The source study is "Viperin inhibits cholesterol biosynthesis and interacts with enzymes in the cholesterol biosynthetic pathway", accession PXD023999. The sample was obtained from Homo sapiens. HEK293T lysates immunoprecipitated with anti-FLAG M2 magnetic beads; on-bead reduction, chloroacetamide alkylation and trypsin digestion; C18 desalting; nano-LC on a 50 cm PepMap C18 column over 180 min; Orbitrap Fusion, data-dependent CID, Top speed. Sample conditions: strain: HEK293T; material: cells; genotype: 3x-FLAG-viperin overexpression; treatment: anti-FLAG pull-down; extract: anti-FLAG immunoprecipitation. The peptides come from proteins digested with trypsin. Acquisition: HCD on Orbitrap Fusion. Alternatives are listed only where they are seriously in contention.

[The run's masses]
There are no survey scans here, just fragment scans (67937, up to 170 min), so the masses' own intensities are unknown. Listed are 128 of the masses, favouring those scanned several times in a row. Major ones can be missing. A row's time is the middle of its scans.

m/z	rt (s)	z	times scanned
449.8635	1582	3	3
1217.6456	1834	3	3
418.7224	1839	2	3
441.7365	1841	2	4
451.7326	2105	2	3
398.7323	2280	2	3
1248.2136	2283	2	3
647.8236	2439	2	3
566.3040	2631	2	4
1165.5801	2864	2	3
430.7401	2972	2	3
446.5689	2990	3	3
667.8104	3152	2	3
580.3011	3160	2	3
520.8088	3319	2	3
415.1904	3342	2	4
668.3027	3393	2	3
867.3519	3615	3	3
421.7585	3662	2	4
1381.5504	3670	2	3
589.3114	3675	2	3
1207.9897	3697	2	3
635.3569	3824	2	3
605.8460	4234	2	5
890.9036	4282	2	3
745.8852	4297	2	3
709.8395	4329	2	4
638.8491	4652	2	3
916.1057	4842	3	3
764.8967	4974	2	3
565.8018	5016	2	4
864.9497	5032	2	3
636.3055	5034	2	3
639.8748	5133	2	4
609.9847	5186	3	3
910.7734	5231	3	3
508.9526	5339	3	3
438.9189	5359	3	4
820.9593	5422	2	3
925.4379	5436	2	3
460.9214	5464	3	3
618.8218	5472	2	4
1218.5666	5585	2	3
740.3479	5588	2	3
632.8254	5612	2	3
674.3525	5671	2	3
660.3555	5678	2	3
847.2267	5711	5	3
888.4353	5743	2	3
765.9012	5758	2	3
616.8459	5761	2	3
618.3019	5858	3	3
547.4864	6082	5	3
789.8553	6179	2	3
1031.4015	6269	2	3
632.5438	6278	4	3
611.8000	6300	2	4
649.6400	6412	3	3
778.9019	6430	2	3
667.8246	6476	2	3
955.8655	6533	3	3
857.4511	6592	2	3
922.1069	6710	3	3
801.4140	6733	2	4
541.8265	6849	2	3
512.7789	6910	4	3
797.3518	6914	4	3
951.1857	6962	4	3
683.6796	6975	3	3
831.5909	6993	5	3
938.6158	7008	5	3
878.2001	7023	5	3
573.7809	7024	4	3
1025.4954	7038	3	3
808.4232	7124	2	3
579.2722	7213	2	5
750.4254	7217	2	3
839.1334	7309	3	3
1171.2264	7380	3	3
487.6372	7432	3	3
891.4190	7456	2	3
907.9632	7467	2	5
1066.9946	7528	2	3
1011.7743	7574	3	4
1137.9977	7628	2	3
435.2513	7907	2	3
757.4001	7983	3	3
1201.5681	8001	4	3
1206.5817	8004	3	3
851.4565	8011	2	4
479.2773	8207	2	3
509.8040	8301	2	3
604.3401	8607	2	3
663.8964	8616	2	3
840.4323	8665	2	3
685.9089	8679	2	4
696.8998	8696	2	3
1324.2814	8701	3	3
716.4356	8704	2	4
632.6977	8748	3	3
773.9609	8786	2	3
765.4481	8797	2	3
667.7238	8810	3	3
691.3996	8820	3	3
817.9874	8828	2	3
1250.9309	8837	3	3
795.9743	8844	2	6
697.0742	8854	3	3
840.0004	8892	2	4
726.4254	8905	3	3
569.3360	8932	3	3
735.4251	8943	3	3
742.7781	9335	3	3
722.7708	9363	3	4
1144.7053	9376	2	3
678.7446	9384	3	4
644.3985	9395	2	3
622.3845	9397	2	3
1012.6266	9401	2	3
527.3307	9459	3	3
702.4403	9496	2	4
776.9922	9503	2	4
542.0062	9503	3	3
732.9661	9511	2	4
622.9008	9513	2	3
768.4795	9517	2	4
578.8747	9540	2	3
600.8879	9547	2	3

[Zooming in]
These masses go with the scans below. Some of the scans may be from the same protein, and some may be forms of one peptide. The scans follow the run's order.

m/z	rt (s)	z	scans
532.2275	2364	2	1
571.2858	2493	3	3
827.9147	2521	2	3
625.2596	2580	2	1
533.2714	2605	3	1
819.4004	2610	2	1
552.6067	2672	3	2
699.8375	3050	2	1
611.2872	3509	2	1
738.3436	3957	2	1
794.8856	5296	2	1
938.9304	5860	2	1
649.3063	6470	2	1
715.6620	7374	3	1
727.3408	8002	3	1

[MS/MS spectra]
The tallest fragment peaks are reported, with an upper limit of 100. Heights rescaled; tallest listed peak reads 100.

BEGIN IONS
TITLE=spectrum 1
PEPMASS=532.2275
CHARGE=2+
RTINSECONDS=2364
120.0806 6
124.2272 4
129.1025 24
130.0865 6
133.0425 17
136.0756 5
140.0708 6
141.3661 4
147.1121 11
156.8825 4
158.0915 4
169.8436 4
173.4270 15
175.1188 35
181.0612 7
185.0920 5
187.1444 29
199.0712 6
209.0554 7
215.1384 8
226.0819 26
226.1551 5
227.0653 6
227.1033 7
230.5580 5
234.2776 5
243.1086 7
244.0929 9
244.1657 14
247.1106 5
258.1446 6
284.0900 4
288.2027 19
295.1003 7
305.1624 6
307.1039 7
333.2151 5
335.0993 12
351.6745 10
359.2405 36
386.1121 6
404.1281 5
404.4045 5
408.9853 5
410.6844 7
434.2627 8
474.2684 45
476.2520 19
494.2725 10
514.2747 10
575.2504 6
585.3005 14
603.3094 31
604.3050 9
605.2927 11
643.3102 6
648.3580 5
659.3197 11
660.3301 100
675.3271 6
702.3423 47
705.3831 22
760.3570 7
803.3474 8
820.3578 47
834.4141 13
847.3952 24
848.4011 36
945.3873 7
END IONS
Sequence: ENC[Carbamidomethyl]GEDALR
Estimated confidence: very high
Protein: S-adenosylmethionine-dependent nucleotide dehydratase RSAD2 (RSAD2, Q8WXG1)
Labelled peaks: 133.0425 (imm(C(cam))), 158.0915 (y1-NH3+), 175.1188 (y1+), 226.0819 (b2-H2O+), 227.0653 (b2-NH3+), 244.0929 (b2+), 288.2027 (y2+), 359.2405 (y3+), 386.1121 (b3-H2O+), 410.6844 (y7++), 474.2684 (y4+), 585.3005 (y5-H2O+), 603.3094 (y5+), 643.3102 (y6-NH3+), 660.3301 (y6+), 820.3578 (y7+)

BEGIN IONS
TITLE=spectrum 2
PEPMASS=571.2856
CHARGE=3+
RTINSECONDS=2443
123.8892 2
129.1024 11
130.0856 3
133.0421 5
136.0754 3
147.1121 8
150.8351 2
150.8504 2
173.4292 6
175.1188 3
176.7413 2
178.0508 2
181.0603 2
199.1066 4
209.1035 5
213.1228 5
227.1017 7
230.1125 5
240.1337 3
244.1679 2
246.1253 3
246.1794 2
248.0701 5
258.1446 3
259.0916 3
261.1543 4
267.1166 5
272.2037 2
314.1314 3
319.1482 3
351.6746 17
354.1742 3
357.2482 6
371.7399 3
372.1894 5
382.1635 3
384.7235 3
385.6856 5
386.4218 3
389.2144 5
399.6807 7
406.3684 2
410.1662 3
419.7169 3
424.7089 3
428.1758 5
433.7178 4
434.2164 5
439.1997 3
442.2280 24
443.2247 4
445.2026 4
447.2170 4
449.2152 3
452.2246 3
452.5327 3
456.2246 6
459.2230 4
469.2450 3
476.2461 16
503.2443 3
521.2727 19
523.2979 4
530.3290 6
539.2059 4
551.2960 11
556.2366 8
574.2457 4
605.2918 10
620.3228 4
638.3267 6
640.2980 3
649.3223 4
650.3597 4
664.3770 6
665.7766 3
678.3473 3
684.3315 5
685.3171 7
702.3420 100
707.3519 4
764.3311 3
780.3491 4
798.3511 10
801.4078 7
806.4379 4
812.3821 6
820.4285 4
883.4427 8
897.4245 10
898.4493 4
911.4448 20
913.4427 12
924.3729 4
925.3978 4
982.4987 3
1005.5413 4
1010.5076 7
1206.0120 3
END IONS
Sequence: [Carbamidomethyl]-HKEVSC[Carbamidomethyl]LVPESNQK
Estimated confidence: moderate
Protein: S-adenosylmethionine-dependent nucleotide dehydratase RSAD2 (RSAD2, Q8WXG1), if the peptide is right
Labelled peaks: 129.1024 (y1-H2O+), 130.0856 (y1-NH3+), 133.0421 (imm(C(cam))), 147.1121 (y1+), 199.1066 (int. PE-CO), 227.1017 (int. PE), 230.1125 (y4-NH3++), 248.0701 (int. SC[Carbamidomethyl]), 258.1446 (y2-NH3+), 351.6746 (y6++), 372.1894 (y3-NH3+), 389.2144 (y3+), 399.6807 (b6++), 428.1758 (int. PESN), 434.2164 (b3-H2O+), 447.2170 (b7-H2O++), 452.2246 (b3+), 456.2246 (b7++), 459.2230 (y4-NH3+), 476.2461 (y4+), 523.2979 (a4+), 551.2960 (b4+), 556.2366 (int. PESNQ), 605.2918 (y5+), 638.3267 (b5+), 684.3315 (y6-H2O+), 685.3171 (y6-NH3+), 702.3420 (y6+), 780.3491 (b6-H2O+), 798.3511 (b6+), 801.4078 (y7+), 883.4427 (a7+), 911.4448 (b7+), 1010.5076 (b8+)

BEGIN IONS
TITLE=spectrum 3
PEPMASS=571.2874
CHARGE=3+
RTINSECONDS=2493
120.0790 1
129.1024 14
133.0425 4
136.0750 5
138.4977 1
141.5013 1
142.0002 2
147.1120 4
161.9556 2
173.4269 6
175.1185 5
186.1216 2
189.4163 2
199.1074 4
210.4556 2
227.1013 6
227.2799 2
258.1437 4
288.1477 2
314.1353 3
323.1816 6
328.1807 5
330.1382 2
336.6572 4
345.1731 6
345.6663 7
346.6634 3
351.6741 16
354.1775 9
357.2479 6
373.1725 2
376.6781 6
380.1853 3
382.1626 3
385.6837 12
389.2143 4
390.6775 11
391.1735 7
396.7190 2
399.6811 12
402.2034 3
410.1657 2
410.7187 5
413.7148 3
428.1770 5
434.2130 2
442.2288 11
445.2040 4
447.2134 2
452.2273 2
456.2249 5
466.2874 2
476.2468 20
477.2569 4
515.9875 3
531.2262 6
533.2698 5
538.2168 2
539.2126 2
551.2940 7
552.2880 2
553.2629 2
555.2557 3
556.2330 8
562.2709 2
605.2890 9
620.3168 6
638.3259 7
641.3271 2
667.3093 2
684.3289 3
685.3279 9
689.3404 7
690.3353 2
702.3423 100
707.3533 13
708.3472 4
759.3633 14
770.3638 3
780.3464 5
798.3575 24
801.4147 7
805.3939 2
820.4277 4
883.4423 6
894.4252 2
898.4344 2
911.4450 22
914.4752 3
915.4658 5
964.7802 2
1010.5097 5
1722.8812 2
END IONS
Sequence: [Carbamidomethyl]-HKEVSC[Carbamidomethyl]LVPESNQK
Estimated confidence: moderate
Protein: S-adenosylmethionine-dependent nucleotide dehydratase RSAD2 (RSAD2, Q8WXG1), if the peptide is right
Labelled peaks: 129.1024 (y1-H2O+), 133.0425 (imm(C(cam))), 147.1120 (y1+), 199.1074 (int. PE-CO), 227.1013 (int. PE), 258.1437 (y2-NH3+), 314.1353 (int. PES), 323.1816 (b2+), 330.1382 (int. SNQ), 351.6741 (y6++), 389.2143 (y3+), 390.6775 (b6-H2O++), 399.6811 (b6++), 428.1770 (int. PESN), 434.2130 (b3-H2O+), 452.2273 (b3+), 456.2249 (b7++), 476.2468 (y4+), 551.2940 (b4+), 556.2330 (int. PESNQ), 605.2890 (y5+), 620.3168 (b5-H2O+), 638.3259 (b5+), 684.3289 (y6-H2O+), 702.3423 (y6+), 770.3638 (a6+), 780.3464 (b6-H2O+), 798.3575 (b6+), 801.4147 (y7+), 883.4423 (a7+), 911.4450 (b7+), 1010.5097 (b8+)

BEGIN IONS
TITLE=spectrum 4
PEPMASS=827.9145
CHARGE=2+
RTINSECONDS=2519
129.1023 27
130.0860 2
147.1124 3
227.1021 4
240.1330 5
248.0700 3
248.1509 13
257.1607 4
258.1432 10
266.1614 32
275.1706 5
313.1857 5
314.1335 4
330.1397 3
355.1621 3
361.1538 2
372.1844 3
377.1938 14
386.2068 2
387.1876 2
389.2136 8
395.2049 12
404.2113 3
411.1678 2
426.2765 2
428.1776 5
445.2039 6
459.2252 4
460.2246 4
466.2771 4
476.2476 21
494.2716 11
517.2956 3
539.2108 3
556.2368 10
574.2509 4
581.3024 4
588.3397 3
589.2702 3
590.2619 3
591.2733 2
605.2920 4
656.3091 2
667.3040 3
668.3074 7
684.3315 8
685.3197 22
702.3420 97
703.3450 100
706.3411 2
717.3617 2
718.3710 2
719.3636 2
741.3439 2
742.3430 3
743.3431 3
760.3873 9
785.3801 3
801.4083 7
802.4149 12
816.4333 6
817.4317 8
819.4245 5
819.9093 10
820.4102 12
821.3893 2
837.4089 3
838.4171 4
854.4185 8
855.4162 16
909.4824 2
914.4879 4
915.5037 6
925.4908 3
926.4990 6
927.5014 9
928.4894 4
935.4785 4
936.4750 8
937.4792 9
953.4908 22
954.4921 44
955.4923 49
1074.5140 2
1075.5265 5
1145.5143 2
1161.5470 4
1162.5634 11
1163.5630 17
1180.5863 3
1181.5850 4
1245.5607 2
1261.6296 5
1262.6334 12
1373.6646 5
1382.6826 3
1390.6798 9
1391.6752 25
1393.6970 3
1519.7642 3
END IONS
Sequence: HKEVSC[Carbamidomethyl]LVPESNQK
Estimated confidence: very high
Protein: S-adenosylmethionine-dependent nucleotide dehydratase RSAD2 (RSAD2, Q8WXG1)
Labelled peaks: 129.1023 (y1-H2O+), 130.0860 (y1-NH3+), 147.1124 (y1+), 248.1509 (b2-H2O+), 257.1607 (y2-H2O+), 258.1432 (y2-NH3+), 266.1614 (b2+), 275.1706 (y2+), 314.1335 (int. PES), 330.1397 (int. SNQ), 361.1538 (int. SC[Carbamidomethyl]L), 372.1844 (y3-NH3+), 377.1938 (b3-H2O+), 389.2136 (y3+), 395.2049 (b3+), 428.1776 (int. PESN), 459.2252 (y4-NH3+), 460.2246 (int. VSC[Carbamidomethyl]L), 466.2771 (a4+), 476.2476 (y4+), 494.2716 (b4+), 556.2368 (int. PESNQ), 581.3024 (b5+), 605.2920 (y5+), 684.3315 (y6-H2O+), 685.3197 (y6-NH3+), 702.3420 (y6+), 741.3439 (b6+), 801.4083 (y7+), 854.4185 (b7+), 914.4879 (y8+), 925.4908 (a8+), 935.4785 (b8-H2O+), 953.4908 (b8+), 1074.5140 (y9+), 1161.5470 (y10+), 1162.5634 (b10-NH3+)

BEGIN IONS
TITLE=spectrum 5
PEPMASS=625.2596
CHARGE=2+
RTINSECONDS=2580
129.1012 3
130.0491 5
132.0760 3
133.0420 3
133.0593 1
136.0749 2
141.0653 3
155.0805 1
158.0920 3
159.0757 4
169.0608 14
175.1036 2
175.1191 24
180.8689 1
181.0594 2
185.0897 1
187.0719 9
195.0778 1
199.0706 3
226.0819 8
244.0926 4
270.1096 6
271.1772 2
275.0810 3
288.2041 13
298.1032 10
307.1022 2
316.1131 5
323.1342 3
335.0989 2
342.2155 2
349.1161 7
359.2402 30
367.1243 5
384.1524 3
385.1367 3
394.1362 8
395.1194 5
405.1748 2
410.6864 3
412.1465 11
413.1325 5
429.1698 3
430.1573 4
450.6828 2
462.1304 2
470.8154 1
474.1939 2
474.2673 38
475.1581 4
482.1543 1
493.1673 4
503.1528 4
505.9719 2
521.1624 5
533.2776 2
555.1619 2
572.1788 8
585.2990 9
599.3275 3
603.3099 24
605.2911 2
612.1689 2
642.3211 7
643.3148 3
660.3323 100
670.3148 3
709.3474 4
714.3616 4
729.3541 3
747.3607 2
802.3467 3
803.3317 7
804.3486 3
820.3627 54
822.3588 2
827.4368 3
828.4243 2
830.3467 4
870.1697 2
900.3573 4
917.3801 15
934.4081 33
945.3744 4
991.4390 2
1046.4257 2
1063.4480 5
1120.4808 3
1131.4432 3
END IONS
Compared with scan 1, the neutral mass is about 186.06 Da heavier. The peaks in common include that scan's y1+, y2+, y3+, y4+, y5+, y6+, y7+ and y7++. Moved by the same mass: that scan's b2+ to 430.1573 (b4+ here).
Sequence: EGENC[Carbamidomethyl]GEDALR
Estimated confidence: very high
Protein: S-adenosylmethionine-dependent nucleotide dehydratase RSAD2 (RSAD2, Q8WXG1)
Labelled peaks: 133.0420 (imm(C(cam))), 158.0920 (y1-NH3+), 159.0757 (a2+), 169.0608 (b2-H2O+), 175.1191 (y1+), 187.0719 (b2+), 226.0819 (int. EN-H2O), 244.0926 (int. EN), 271.1772 (y2-NH3+), 275.0810 (int. NC[Carbamidomethyl]), 288.2041 (y2+), 298.1032 (b3-H2O+), 316.1131 (b3+), 342.2155 (y3-NH3+), 359.2402 (y3+), 410.6864 (y7++), 412.1465 (b4-H2O+), 413.1325 (b4-NH3+), 430.1573 (b4+), 462.1304 (int. C[Carbamidomethyl]GED), 474.2673 (y4+), 572.1788 (b5-H2O+), 585.2990 (y5-H2O+), 603.3099 (y5+), 642.3211 (y6-H2O+), 660.3323 (y6+), 802.3467 (y7-H2O+), 803.3317 (y7-NH3+), 820.3627 (y7+), 917.3801 (y8-NH3+), 934.4081 (y8+), 1046.4257 (y9-NH3+), 1063.4480 (y9+)

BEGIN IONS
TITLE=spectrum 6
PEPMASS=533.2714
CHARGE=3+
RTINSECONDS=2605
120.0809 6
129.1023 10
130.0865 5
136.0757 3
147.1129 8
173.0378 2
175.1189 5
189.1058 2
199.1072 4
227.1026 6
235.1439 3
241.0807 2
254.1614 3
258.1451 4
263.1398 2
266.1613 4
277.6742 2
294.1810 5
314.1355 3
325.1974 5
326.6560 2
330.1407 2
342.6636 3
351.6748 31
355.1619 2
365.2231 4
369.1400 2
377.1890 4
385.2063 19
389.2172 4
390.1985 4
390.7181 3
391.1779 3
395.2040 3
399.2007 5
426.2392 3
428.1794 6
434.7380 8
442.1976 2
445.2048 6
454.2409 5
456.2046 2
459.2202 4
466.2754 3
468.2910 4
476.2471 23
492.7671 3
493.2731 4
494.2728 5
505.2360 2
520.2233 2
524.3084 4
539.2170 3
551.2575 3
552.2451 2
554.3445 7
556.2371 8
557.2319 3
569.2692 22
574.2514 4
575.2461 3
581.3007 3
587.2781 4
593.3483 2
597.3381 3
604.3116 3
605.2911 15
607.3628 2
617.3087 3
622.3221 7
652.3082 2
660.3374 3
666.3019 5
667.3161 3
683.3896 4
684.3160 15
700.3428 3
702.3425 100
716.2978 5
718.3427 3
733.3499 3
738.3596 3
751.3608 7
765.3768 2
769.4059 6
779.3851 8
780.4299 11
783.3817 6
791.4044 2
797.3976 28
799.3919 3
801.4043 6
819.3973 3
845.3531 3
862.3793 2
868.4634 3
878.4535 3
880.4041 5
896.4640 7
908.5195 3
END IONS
Against scan 4, this peptide measures about 57.02 Da lighter. Shared peaks include scan 4's b4+, b5+, y1+, y3+, y4+, y5+, y6+ and y7+. Shifted by that mass: scan 4's b6+ to 684.3160, b7+ to 797.3976, b8+ to 896.4640.
Sequence: HKEVSCLVPESNQK
Estimated confidence: very high
Protein: S-adenosylmethionine-dependent nucleotide dehydratase RSAD2 (RSAD2, Q8WXG1)
Labelled peaks: 129.1023 (y1-H2O+), 130.0865 (y1-NH3+), 147.1129 (y1+), 199.1072 (int. PE-CO), 227.1026 (int. PE), 258.1451 (y2-NH3+), 266.1613 (b2+), 314.1355 (int. PES), 330.1407 (int. SNQ), 342.6636 (b6++), 351.6748 (y6++), 377.1890 (b3-H2O+), 389.2172 (y3+), 390.1985 (b7-H2O++), 395.2040 (b3+), 399.2007 (b7++), 428.1794 (int. PESN), 459.2202 (y4-NH3+), 466.2754 (a4+), 476.2471 (y4+), 494.2728 (b4+), 556.2371 (int. PESNQ), 581.3007 (b5+), 587.2781 (y5-H2O+), 605.2911 (y5+), 666.3019 (b6-H2O+), 684.3160 (b6+), 702.3425 (y6+), 769.4059 (a7+), 779.3851 (b7-H2O+), 797.3976 (b7+), 801.4043 (y7+), 878.4535 (b8-H2O+), 896.4640 (b8+)

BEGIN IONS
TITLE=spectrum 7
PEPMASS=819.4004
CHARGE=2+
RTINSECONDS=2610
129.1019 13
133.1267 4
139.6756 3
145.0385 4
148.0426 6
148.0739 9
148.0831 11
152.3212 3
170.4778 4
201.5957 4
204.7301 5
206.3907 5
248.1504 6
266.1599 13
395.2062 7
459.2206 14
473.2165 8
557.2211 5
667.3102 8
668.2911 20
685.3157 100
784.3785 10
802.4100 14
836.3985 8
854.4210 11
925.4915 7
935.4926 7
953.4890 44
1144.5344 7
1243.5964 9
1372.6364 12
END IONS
Sequence: HKEVSC[Carbamidomethyl]LVPESN[Ammonia-loss]QK
Estimated confidence: very low
Runners-up: HKEVSC[Carbamidomethyl]LVPESNQ[Ammonia-loss]K (very low)
Positional isomers that this scan does not fully resolve.
Protein: S-adenosylmethionine-dependent nucleotide dehydratase RSAD2 (RSAD2, Q8WXG1), if the peptide is right
Labelled peaks (first sequence): 129.1019 (y1-H2O+), 248.1504 (b2-H2O+), 266.1599 (b2+), 395.2062 (b3+), 459.2206 (y4+), 667.3102 (y6-H2O+), 668.2911 (y6-NH3+), 685.3157 (y6+), 784.3785 (y7+), 836.3985 (b7-H2O+), 854.4210 (b7+), 925.4915 (a8+), 935.4926 (b8-H2O+), 953.4890 (b8+), 1144.5344 (y10+), 1243.5964 (y11+), 1372.6364 (y12+)

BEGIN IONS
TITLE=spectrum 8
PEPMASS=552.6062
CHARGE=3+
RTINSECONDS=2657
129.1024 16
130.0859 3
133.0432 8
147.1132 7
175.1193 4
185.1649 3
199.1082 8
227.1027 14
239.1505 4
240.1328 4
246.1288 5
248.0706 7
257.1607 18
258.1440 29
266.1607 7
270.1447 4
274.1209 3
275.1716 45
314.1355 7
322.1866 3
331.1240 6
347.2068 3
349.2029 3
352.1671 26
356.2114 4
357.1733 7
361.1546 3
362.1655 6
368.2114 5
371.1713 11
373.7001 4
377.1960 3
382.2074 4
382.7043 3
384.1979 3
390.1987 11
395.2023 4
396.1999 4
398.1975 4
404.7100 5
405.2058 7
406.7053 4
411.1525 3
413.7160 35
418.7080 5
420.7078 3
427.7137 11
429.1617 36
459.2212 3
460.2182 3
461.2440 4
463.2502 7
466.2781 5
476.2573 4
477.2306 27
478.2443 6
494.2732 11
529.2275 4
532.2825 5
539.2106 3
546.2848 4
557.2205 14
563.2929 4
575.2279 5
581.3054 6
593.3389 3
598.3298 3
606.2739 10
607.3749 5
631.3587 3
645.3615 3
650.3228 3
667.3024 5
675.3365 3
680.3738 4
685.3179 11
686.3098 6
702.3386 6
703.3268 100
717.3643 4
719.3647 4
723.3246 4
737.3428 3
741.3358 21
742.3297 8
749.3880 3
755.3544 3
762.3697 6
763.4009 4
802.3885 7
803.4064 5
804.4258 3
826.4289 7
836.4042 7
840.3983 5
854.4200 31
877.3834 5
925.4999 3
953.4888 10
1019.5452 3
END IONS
Relative to scan 4, the neutral mass is about 0.98 Da heavier. Shared peaks include scan 4's b3+, b4+, b5+, b6+, b7+, b8+, y1+ and y2+. Moved by the same mass: scan 4's y3+ to 390.1987, y4+ to 477.2306, y5+ to 606.2739, y6+ to 703.3268, y7+ to 802.3885.
Sequence: HKEVSC[Carbamidomethyl]LVPESN[Deamidated]QK
Estimated confidence: very high
Protein: S-adenosylmethionine-dependent nucleotide dehydratase RSAD2 (RSAD2, Q8WXG1)
Labelled peaks: 129.1024 (y1-H2O+), 130.0859 (y1-NH3+), 133.0432 (imm(C(cam))), 147.1132 (y1+), 199.1082 (int. PE-CO), 227.1027 (int. PE), 246.1288 (int. C[Carbamidomethyl]L-CO), 248.0706 (int. SC[Carbamidomethyl]), 257.1607 (y2-H2O+), 258.1440 (y2-NH3+), 266.1607 (b2+), 274.1209 (int. C[Carbamidomethyl]L), 275.1716 (y2+), 314.1355 (int. PES), 331.1240 (int. SN[Deamidated]Q), 352.1671 (y6++), 361.1546 (int. SC[Carbamidomethyl]L), 362.1655 (b6-H2O++), 371.1713 (b6++), 377.1960 (b3-H2O+), 390.1987 (y3+), 395.2023 (b3+), 418.7080 (b7-H2O++), 427.7137 (b7++), 429.1617 (int. PESN[Deamidated]), 459.2212 (y4-H2O+), 466.2781 (a4+), 476.2573 (b4-H2O+), 477.2306 (y4+), 494.2732 (b4+), 557.2205 (int. PESN[Deamidated]Q), 563.2929 (b5-H2O+), 581.3054 (b5+), 606.2739 (y5+), 685.3179 (y6-H2O+), 703.3268 (y6+), 723.3246 (b6-H2O+), 741.3358 (b6+), 755.3544 (b13++), 802.3885 (y7+), 826.4289 (a7+), 836.4042 (b7-H2O+), 854.4200 (b7+), 925.4999 (a8+), 953.4888 (b8+)

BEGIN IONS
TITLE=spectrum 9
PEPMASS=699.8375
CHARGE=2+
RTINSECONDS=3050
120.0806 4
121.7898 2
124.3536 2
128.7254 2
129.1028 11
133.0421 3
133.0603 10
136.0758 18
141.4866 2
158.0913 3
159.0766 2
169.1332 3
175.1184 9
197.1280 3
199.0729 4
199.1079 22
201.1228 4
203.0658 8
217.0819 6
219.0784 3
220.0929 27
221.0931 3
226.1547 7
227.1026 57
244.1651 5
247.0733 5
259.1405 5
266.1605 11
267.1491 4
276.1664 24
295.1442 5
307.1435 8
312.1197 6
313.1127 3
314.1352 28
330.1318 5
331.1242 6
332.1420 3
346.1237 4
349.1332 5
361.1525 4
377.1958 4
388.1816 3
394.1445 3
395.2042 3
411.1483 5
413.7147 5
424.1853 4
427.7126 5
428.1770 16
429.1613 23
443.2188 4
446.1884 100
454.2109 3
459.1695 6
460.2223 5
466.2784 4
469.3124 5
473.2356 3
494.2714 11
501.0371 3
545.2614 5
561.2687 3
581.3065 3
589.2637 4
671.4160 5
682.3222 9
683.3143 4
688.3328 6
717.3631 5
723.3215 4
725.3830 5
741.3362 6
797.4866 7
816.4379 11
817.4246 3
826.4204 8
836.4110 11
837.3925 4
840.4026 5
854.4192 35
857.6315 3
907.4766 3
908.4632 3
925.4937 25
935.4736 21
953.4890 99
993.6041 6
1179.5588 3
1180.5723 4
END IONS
Compared with scan 6, the neutral mass is about 199.13 Da lighter. Shared peaks include scan 6's b2+, b3+, b4+ and b5+.
Sequence: HKEVSC[Carbamidomethyl]LVPESN
Estimated confidence: very high
Protein: S-adenosylmethionine-dependent nucleotide dehydratase RSAD2 (RSAD2, Q8WXG1)
Labelled peaks: 133.0421 (imm(C(cam))), 133.0603 (y1+), 169.1332 (int. VP-CO), 197.1280 (int. VP), 199.0729 (int. ES-H2O), 199.1079 (int. PE-CO), 203.0658 (y2-NH3+), 217.0819 (int. ES), 220.0929 (y2+), 227.1026 (int. PE), 266.1605 (b2+), 314.1352 (int. PES), 331.1242 (y3-H2O+), 349.1332 (y3+), 361.1525 (int. SC[Carbamidomethyl]L), 377.1958 (b3-H2O+), 395.2042 (b3+), 427.7126 (b7++), 428.1770 (y4-H2O+), 429.1613 (y4-NH3+), 446.1884 (y4+), 460.2223 (int. VSC[Carbamidomethyl]L), 466.2784 (a4+), 494.2714 (b4+), 545.2614 (y5+), 581.3065 (b5+), 723.3215 (b6-H2O+), 741.3362 (b6+), 826.4204 (a7+), 836.4110 (b7-H2O+), 837.3925 (b7-NH3+), 854.4192 (b7+), 925.4937 (a8+), 935.4736 (b8-H2O+), 953.4890 (b8+)

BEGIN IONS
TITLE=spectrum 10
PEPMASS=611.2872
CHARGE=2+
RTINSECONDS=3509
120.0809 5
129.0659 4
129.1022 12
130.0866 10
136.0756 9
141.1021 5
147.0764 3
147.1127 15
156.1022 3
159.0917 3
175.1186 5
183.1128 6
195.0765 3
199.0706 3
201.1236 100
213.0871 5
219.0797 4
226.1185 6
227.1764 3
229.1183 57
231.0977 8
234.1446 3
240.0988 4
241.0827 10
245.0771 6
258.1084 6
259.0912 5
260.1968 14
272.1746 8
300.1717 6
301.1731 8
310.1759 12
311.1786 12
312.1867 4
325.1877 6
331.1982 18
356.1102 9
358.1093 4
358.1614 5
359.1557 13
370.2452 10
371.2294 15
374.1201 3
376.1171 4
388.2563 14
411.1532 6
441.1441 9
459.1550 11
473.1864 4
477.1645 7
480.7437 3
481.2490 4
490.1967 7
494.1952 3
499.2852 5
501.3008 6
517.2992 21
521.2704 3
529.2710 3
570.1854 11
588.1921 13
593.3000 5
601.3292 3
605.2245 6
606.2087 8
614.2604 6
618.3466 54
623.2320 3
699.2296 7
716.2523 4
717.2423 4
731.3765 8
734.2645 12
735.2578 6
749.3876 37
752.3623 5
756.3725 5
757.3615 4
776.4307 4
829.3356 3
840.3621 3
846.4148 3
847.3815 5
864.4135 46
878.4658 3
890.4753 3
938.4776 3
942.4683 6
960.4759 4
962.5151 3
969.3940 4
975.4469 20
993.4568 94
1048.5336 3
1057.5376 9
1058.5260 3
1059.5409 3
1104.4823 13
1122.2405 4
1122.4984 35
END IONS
Sequence: VEEDMTEQIK
Estimated confidence: very high
Protein: S-adenosylmethionine-dependent nucleotide dehydratase RSAD2 (RSAD2, Q8WXG1)
Labelled peaks: 129.1022 (y1-H2O+), 130.0866 (y1-NH3+), 147.1127 (y1+), 201.1236 (a2+), 213.0871 (int. TE-H2O), 229.1183 (b2+), 231.0977 (int. TE), 240.0988 (int. EQ-H2O), 241.0827 (int. EE-H2O), 245.0771 (int. ED), 258.1084 (int. EQ), 259.0912 (int. EE), 260.1968 (y2+), 356.1102 (int. EED-H2O), 358.1093 (int. EDM-H2O), 358.1614 (b3+), 359.1557 (int. TEQ), 370.2452 (y3-H2O+), 371.2294 (y3-NH3+), 374.1201 (int. EED), 376.1171 (int. EDM), 388.2563 (y3+), 473.1864 (b4+), 477.1645 (int. EDMT), 490.1967 (int. MTEQ), 499.2852 (y4-H2O+), 517.2992 (y4+), 618.3466 (y5+), 731.3765 (y6-H2O+), 749.3876 (y6+), 847.3815 (y7-NH3+), 864.4135 (y7+), 975.4469 (y8-H2O+), 993.4568 (y8+), 1104.4823 (y9-H2O+), 1122.4984 (y9+)

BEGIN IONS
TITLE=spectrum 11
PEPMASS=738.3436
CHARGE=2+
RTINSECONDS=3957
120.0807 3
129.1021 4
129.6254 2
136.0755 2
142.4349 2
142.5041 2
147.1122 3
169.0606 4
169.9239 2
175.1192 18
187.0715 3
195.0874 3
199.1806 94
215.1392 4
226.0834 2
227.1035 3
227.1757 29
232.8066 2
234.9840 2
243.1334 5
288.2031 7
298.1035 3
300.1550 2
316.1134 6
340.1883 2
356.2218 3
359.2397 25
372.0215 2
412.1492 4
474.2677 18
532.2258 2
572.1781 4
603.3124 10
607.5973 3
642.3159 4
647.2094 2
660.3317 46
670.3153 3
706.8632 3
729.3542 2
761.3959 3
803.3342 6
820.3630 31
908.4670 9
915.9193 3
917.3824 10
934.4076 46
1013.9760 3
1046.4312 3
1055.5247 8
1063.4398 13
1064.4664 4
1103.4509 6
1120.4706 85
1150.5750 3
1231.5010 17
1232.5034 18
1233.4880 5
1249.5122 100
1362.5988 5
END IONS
Compared with scan 5, the neutral mass is about 226.17 Da heavier. Recurring here: that scan's y2+, y3+, y4+, y5+, y6+, y7+, y8+ and y9+.
Sequence: LIEGENC[Carbamidomethyl]GEDALR
Estimated confidence: very high
Protein: S-adenosylmethionine-dependent nucleotide dehydratase RSAD2 (RSAD2, Q8WXG1)
Labelled peaks: 169.0606 (int. EG-H2O), 175.1192 (y1+), 187.0715 (int. EG), 199.1806 (a2+), 215.1392 (int. IE-CO), 227.1757 (b2+), 243.1334 (int. IE), 288.2031 (y2+), 298.1035 (int. EGE-H2O), 300.1550 (int. IEG), 316.1134 (int. EGE), 356.2218 (b3+), 359.2397 (y3+), 474.2677 (y4+), 532.2258 (y9++), 603.3124 (y5+), 642.3159 (y6-H2O+), 660.3317 (y6+), 803.3342 (y7-NH3+), 820.3630 (y7+), 917.3824 (y8-NH3+), 934.4076 (y8+), 1046.4312 (y9-NH3+), 1063.4398 (y9+), 1103.4509 (y10-NH3+), 1120.4706 (y10+), 1231.5010 (y11-H2O+), 1232.5034 (y11-H2O+ isotope), 1249.5122 (y11+), 1362.5988 (y12+)

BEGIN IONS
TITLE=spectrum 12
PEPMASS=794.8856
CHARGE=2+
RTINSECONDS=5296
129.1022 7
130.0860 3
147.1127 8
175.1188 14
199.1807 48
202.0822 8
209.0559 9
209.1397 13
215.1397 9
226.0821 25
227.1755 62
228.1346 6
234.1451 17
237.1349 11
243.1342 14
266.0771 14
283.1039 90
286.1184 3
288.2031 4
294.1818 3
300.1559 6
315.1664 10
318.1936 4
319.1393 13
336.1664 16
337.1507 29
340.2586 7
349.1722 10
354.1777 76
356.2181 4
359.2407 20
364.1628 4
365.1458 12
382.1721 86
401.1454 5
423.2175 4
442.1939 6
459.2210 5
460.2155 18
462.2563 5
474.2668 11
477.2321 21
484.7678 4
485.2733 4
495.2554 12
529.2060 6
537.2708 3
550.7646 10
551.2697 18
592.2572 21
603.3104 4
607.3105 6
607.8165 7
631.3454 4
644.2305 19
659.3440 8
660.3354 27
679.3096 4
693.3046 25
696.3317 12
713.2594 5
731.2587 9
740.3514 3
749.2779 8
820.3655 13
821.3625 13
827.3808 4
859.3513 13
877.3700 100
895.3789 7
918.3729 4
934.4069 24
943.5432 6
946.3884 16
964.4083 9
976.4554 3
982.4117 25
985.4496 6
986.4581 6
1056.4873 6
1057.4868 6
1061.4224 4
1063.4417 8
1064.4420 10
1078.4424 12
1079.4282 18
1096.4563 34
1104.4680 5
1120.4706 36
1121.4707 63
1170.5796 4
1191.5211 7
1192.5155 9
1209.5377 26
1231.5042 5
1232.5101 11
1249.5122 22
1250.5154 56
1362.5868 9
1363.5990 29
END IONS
Against scan 11, the neutral mass is about 113.08 Da heavier. The peaks in common include scan 11's y5+, y6+, y7+, y8+, y9+, y10+, y11+ and y12+.
Sequence: LLIEGENC[Carbamidomethyl]GEDALR
Estimated confidence: very high
Protein: S-adenosylmethionine-dependent nucleotide dehydratase RSAD2 (RSAD2, Q8WXG1)
Labelled peaks: 175.1188 (y1+), 199.1807 (a2+), 227.1755 (b2+), 288.2031 (y2+), 300.1559 (int. IEG), 340.2586 (b3+), 356.2181 (int. LIE), 359.2407 (y3+), 474.2668 (y4+), 603.3104 (y5+), 660.3354 (y6+), 820.3655 (y7+), 821.3625 (y7+ isotope), 934.4069 (y8+), 986.4581 (b9+), 1063.4417 (y9+), 1064.4420 (y9+ isotope), 1120.4706 (y10+), 1231.5042 (y11-H2O+), 1249.5122 (y11+), 1362.5868 (y12+)

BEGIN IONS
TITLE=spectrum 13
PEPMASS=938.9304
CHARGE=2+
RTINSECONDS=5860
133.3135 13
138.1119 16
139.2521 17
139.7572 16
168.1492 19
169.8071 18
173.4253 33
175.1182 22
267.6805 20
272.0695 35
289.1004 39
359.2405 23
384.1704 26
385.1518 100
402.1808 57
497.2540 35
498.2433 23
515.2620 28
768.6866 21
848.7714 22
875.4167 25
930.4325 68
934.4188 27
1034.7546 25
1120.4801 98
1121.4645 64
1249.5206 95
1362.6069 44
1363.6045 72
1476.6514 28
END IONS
Compared with scan 12, this peptide measures about 288.09 Da heavier. The peaks in common include scan 12's y1+, y3+, y8+, y10+, y11+ and y12+. Shifted by that mass: scan 12's b2+ to 515.2620 (b4+ here).
Sequence: QC[Carbamidomethyl]LLIEGENC[Carbamidomethyl]GEDALR
Estimated confidence: very high
Protein: S-adenosylmethionine-dependent nucleotide dehydratase RSAD2 (RSAD2, Q8WXG1)
Labelled peaks: 175.1182 (y1+), 272.0695 (b2-NH3+), 289.1004 (b2+), 359.2405 (y3+), 384.1704 (b3-H2O+), 385.1518 (b3-NH3+), 402.1808 (b3+), 497.2540 (b4-H2O+), 498.2433 (b4-NH3+), 515.2620 (b4+), 930.4325 (parent-NH3++), 934.4188 (y8+), 1120.4801 (y10+), 1249.5206 (y11+), 1362.6069 (y12+), 1363.6045 (y12+ isotope)

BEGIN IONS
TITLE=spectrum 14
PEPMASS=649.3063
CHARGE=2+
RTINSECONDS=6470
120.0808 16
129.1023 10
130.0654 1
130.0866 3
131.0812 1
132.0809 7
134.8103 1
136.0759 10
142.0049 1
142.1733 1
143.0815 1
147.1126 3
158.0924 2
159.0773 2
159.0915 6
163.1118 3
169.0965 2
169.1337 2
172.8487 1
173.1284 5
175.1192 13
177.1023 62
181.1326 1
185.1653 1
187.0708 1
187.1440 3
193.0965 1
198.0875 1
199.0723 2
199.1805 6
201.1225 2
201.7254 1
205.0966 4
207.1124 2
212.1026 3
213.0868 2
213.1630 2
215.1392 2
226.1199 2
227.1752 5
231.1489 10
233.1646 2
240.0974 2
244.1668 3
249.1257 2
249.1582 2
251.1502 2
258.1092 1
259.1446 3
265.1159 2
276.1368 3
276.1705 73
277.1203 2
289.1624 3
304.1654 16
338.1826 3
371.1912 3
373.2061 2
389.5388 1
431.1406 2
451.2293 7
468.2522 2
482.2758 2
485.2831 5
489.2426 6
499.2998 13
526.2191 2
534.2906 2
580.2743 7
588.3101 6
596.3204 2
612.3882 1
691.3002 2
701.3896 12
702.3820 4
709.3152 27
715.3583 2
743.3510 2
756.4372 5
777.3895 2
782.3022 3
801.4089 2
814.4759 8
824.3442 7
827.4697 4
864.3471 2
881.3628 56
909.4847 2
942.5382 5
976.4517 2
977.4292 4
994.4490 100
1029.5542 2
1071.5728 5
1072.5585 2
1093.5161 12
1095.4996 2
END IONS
Sequence: [Carbamidomethyl]-FVIGDEEFER
Estimated confidence: high
Protein: S-adenosylmethionine-dependent nucleotide dehydratase RSAD2 (RSAD2, Q8WXG1)
Labelled peaks: 120.0808 (imm(F)), 158.0924 (y1-NH3+), 175.1192 (y1+), 177.1023 (a1+), 205.0966 (b1+), 249.1257 (int. EF-CO), 276.1705 (a2+), 277.1203 (int. EF), 304.1654 (b2+), 431.1406 (int. GDEE), 451.2293 (y3+), 580.2743 (y4+), 691.3002 (y5-H2O+), 709.3152 (y5+), 824.3442 (y6+), 881.3628 (y7+), 977.4292 (y8-NH3+), 994.4490 (b8+), 1093.5161 (y9+)

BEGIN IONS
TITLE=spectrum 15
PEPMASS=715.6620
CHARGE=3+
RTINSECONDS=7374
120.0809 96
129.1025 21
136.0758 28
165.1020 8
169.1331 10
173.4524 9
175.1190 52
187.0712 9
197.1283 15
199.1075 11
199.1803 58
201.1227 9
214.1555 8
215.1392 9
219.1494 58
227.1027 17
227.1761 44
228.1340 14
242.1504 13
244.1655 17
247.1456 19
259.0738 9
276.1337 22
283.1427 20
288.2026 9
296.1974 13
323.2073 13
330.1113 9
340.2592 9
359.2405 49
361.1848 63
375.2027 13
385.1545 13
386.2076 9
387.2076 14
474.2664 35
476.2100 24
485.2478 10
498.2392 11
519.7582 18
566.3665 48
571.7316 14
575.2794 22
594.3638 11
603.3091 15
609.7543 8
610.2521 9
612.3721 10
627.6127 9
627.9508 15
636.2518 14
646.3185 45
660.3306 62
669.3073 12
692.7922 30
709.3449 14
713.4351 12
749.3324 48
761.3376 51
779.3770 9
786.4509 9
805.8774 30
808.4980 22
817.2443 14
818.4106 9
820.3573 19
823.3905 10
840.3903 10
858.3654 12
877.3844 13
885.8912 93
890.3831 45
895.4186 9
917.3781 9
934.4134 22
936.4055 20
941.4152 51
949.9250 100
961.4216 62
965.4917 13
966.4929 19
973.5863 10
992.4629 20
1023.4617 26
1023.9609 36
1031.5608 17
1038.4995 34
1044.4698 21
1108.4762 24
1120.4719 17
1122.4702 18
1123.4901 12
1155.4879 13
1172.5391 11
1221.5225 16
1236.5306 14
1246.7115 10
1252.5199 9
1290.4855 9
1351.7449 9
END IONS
Relative to scan 13, this peptide measures about 268.12 Da heavier. The peaks in common include scan 13's y1+, y3+, y8+ and y10+.
Sequence: VFQC[Carbamidomethyl]LLIEGENC[Carbamidomethyl]GEDALR and a sodium ion in place of a proton (+21.982 Da), position not fixed by the fragments
Estimated confidence: high
Protein: S-adenosylmethionine-dependent nucleotide dehydratase RSAD2 (RSAD2, Q8WXG1)
Labelled peaks: 120.0809 (imm(F)), 175.1190 (y1+), 219.1494 (a2+), 247.1456 (b2+), 288.2026 (y2+), 340.2592 (int. LLI), 359.2405 (y3+), 375.2027 (b3+), 387.2076 (int. C[Carbamidomethyl]LL), 474.2664 (y4+), 603.3091 (y5+), 636.2518 (y11++), 660.3306 (y6+), 692.7922 (y12++), 749.3324 (y13++), 805.8774 (y14++), 820.3573 (y7+), 877.3844 (y15-NH3++), 885.8912 (y15++), 917.3781 (y8-NH3+), 934.4134 (y8+), 941.4152 (y16-NH3++), 949.9250 (y16++), 1023.4617 (y17++), 1023.9609 (y17++ isotope), 1120.4719 (y10+)

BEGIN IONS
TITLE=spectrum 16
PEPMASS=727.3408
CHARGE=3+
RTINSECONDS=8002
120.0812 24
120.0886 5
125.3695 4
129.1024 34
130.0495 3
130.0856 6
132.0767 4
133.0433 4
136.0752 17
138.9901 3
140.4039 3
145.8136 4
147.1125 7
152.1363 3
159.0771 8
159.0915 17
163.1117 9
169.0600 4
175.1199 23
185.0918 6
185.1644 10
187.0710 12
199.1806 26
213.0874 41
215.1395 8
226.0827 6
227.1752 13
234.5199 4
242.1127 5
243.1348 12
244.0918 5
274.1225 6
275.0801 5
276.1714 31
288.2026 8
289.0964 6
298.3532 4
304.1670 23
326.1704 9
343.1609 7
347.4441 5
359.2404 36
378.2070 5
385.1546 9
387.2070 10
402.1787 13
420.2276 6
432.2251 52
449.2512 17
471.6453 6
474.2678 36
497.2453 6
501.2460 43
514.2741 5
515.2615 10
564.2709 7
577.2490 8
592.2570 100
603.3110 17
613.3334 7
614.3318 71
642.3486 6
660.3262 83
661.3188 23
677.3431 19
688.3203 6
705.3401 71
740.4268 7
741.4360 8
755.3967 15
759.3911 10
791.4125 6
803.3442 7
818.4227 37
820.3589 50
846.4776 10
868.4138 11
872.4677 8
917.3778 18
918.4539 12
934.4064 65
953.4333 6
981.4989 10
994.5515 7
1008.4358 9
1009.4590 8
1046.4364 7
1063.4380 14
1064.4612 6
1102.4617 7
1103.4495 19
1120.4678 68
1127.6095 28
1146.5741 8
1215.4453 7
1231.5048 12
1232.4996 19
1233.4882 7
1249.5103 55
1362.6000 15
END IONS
Against scan 15, this peptide measures about 35.04 Da heavier. Shared peaks include scan 15's y2+, y3+, y4+, y5+, y6+, y7+, y8+ and y10+.
Sequence: [Carbamidomethyl]-VFQC[Carbamidomethyl]LLIEGENC[Carbamidomethyl]GEDALR
Estimated confidence: moderate
Protein: S-adenosylmethionine-dependent nucleotide dehydratase RSAD2 (RSAD2, Q8WXG1), if the peptide is right
Labelled peaks: 120.0812 (imm(F)), 129.1024 (a1+), 133.0433 (imm(C(cam))), 159.0771 (int. EG-CO), 169.0600 (int. EG-H2O), 175.1199 (y1+), 187.0710 (int. EG), 199.1806 (int. LL-CO), 215.1395 (int. IE-CO), 226.0827 (int. EN-H2O), 227.1752 (int. LL), 243.1348 (int. IE), 244.0918 (int. EN), 274.1225 (int. C[Carbamidomethyl]L), 275.0801 (int. NC[Carbamidomethyl]), 276.1714 (a2+), 288.2026 (y2+), 289.0964 (int. QC[Carbamidomethyl]), 304.1670 (b2+), 359.2404 (y3+), 387.2070 (int. C[Carbamidomethyl]LL), 402.1787 (int. QC[Carbamidomethyl]L), 432.2251 (b3+), 474.2678 (y4+), 515.2615 (int. QC[Carbamidomethyl]LL), 592.2570 (b4+), 603.3110 (y5+), 660.3262 (y6+), 677.3431 (a5+), 688.3203 (b5-NH3+), 705.3401 (b5+), 803.3442 (y7-NH3+), 818.4227 (b6+), 820.3589 (y7+), 917.3778 (y8-NH3+), 934.4064 (y8+), 1046.4364 (y9-NH3+), 1063.4380 (y9+), 1102.4617 (y10-H2O+), 1103.4495 (y10-NH3+), 1120.4678 (y10+), 1231.5048 (y11-H2O+), 1232.4996 (y11-NH3+), 1249.5103 (y11+), 1362.6000 (y12+)

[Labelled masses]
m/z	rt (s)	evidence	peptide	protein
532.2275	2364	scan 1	ENC[Carbamidomethyl]GEDALR	RSAD2
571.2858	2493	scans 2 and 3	[Carbamidomethyl]-HKEVSC[Carbamidomethyl]LVPESNQK (uncertain)	RSAD2, if the peptide is right
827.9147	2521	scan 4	HKEVSC[Carbamidomethyl]LVPESNQK	RSAD2
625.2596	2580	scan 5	EGENC[Carbamidomethyl]GEDALR	RSAD2
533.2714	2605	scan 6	HKEVSCLVPESNQK	RSAD2
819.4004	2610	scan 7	HKEVSC[Carbamidomethyl]LVPESN[Ammonia-loss]QK (only a guess)	RSAD2, if the peptide is right
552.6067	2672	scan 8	HKEVSC[Carbamidomethyl]LVPESN[Deamidated]QK	RSAD2
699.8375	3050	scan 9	HKEVSC[Carbamidomethyl]LVPESN	RSAD2
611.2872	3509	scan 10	VEEDMTEQIK	RSAD2
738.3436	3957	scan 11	LIEGENC[Carbamidomethyl]GEDALR	RSAD2
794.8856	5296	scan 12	LLIEGENC[Carbamidomethyl]GEDALR	RSAD2
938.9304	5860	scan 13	QC[Carbamidomethyl]LLIEGENC[Carbamidomethyl]GEDALR	RSAD2
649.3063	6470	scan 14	[Carbamidomethyl]-FVIGDEEFER	RSAD2
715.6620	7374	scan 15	VFQC[Carbamidomethyl]LLIEGENC[Carbamidomethyl]GEDALR and a sodium ion in place of a proton (+21.982 Da), position not fixed by the fragments	RSAD2
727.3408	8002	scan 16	[Carbamidomethyl]-VFQC[Carbamidomethyl]LLIEGENC[Carbamidomethyl]GEDALR (uncertain)	RSAD2, if the peptide is right

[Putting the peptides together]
- Scans 1, 4, 5, 6, 8, 9, 10, 11, 12, 13, 14 and 15: 10 peptides of S-adenosylmethionine-dependent nucleotide dehydratase RSAD2 (RSAD2, Q8WXG1). These scans cover residues 229-238, 247-264, 269-278 and 283-296 of its 361 residues. Scans 2, 3, 7 and 16 may belong here too.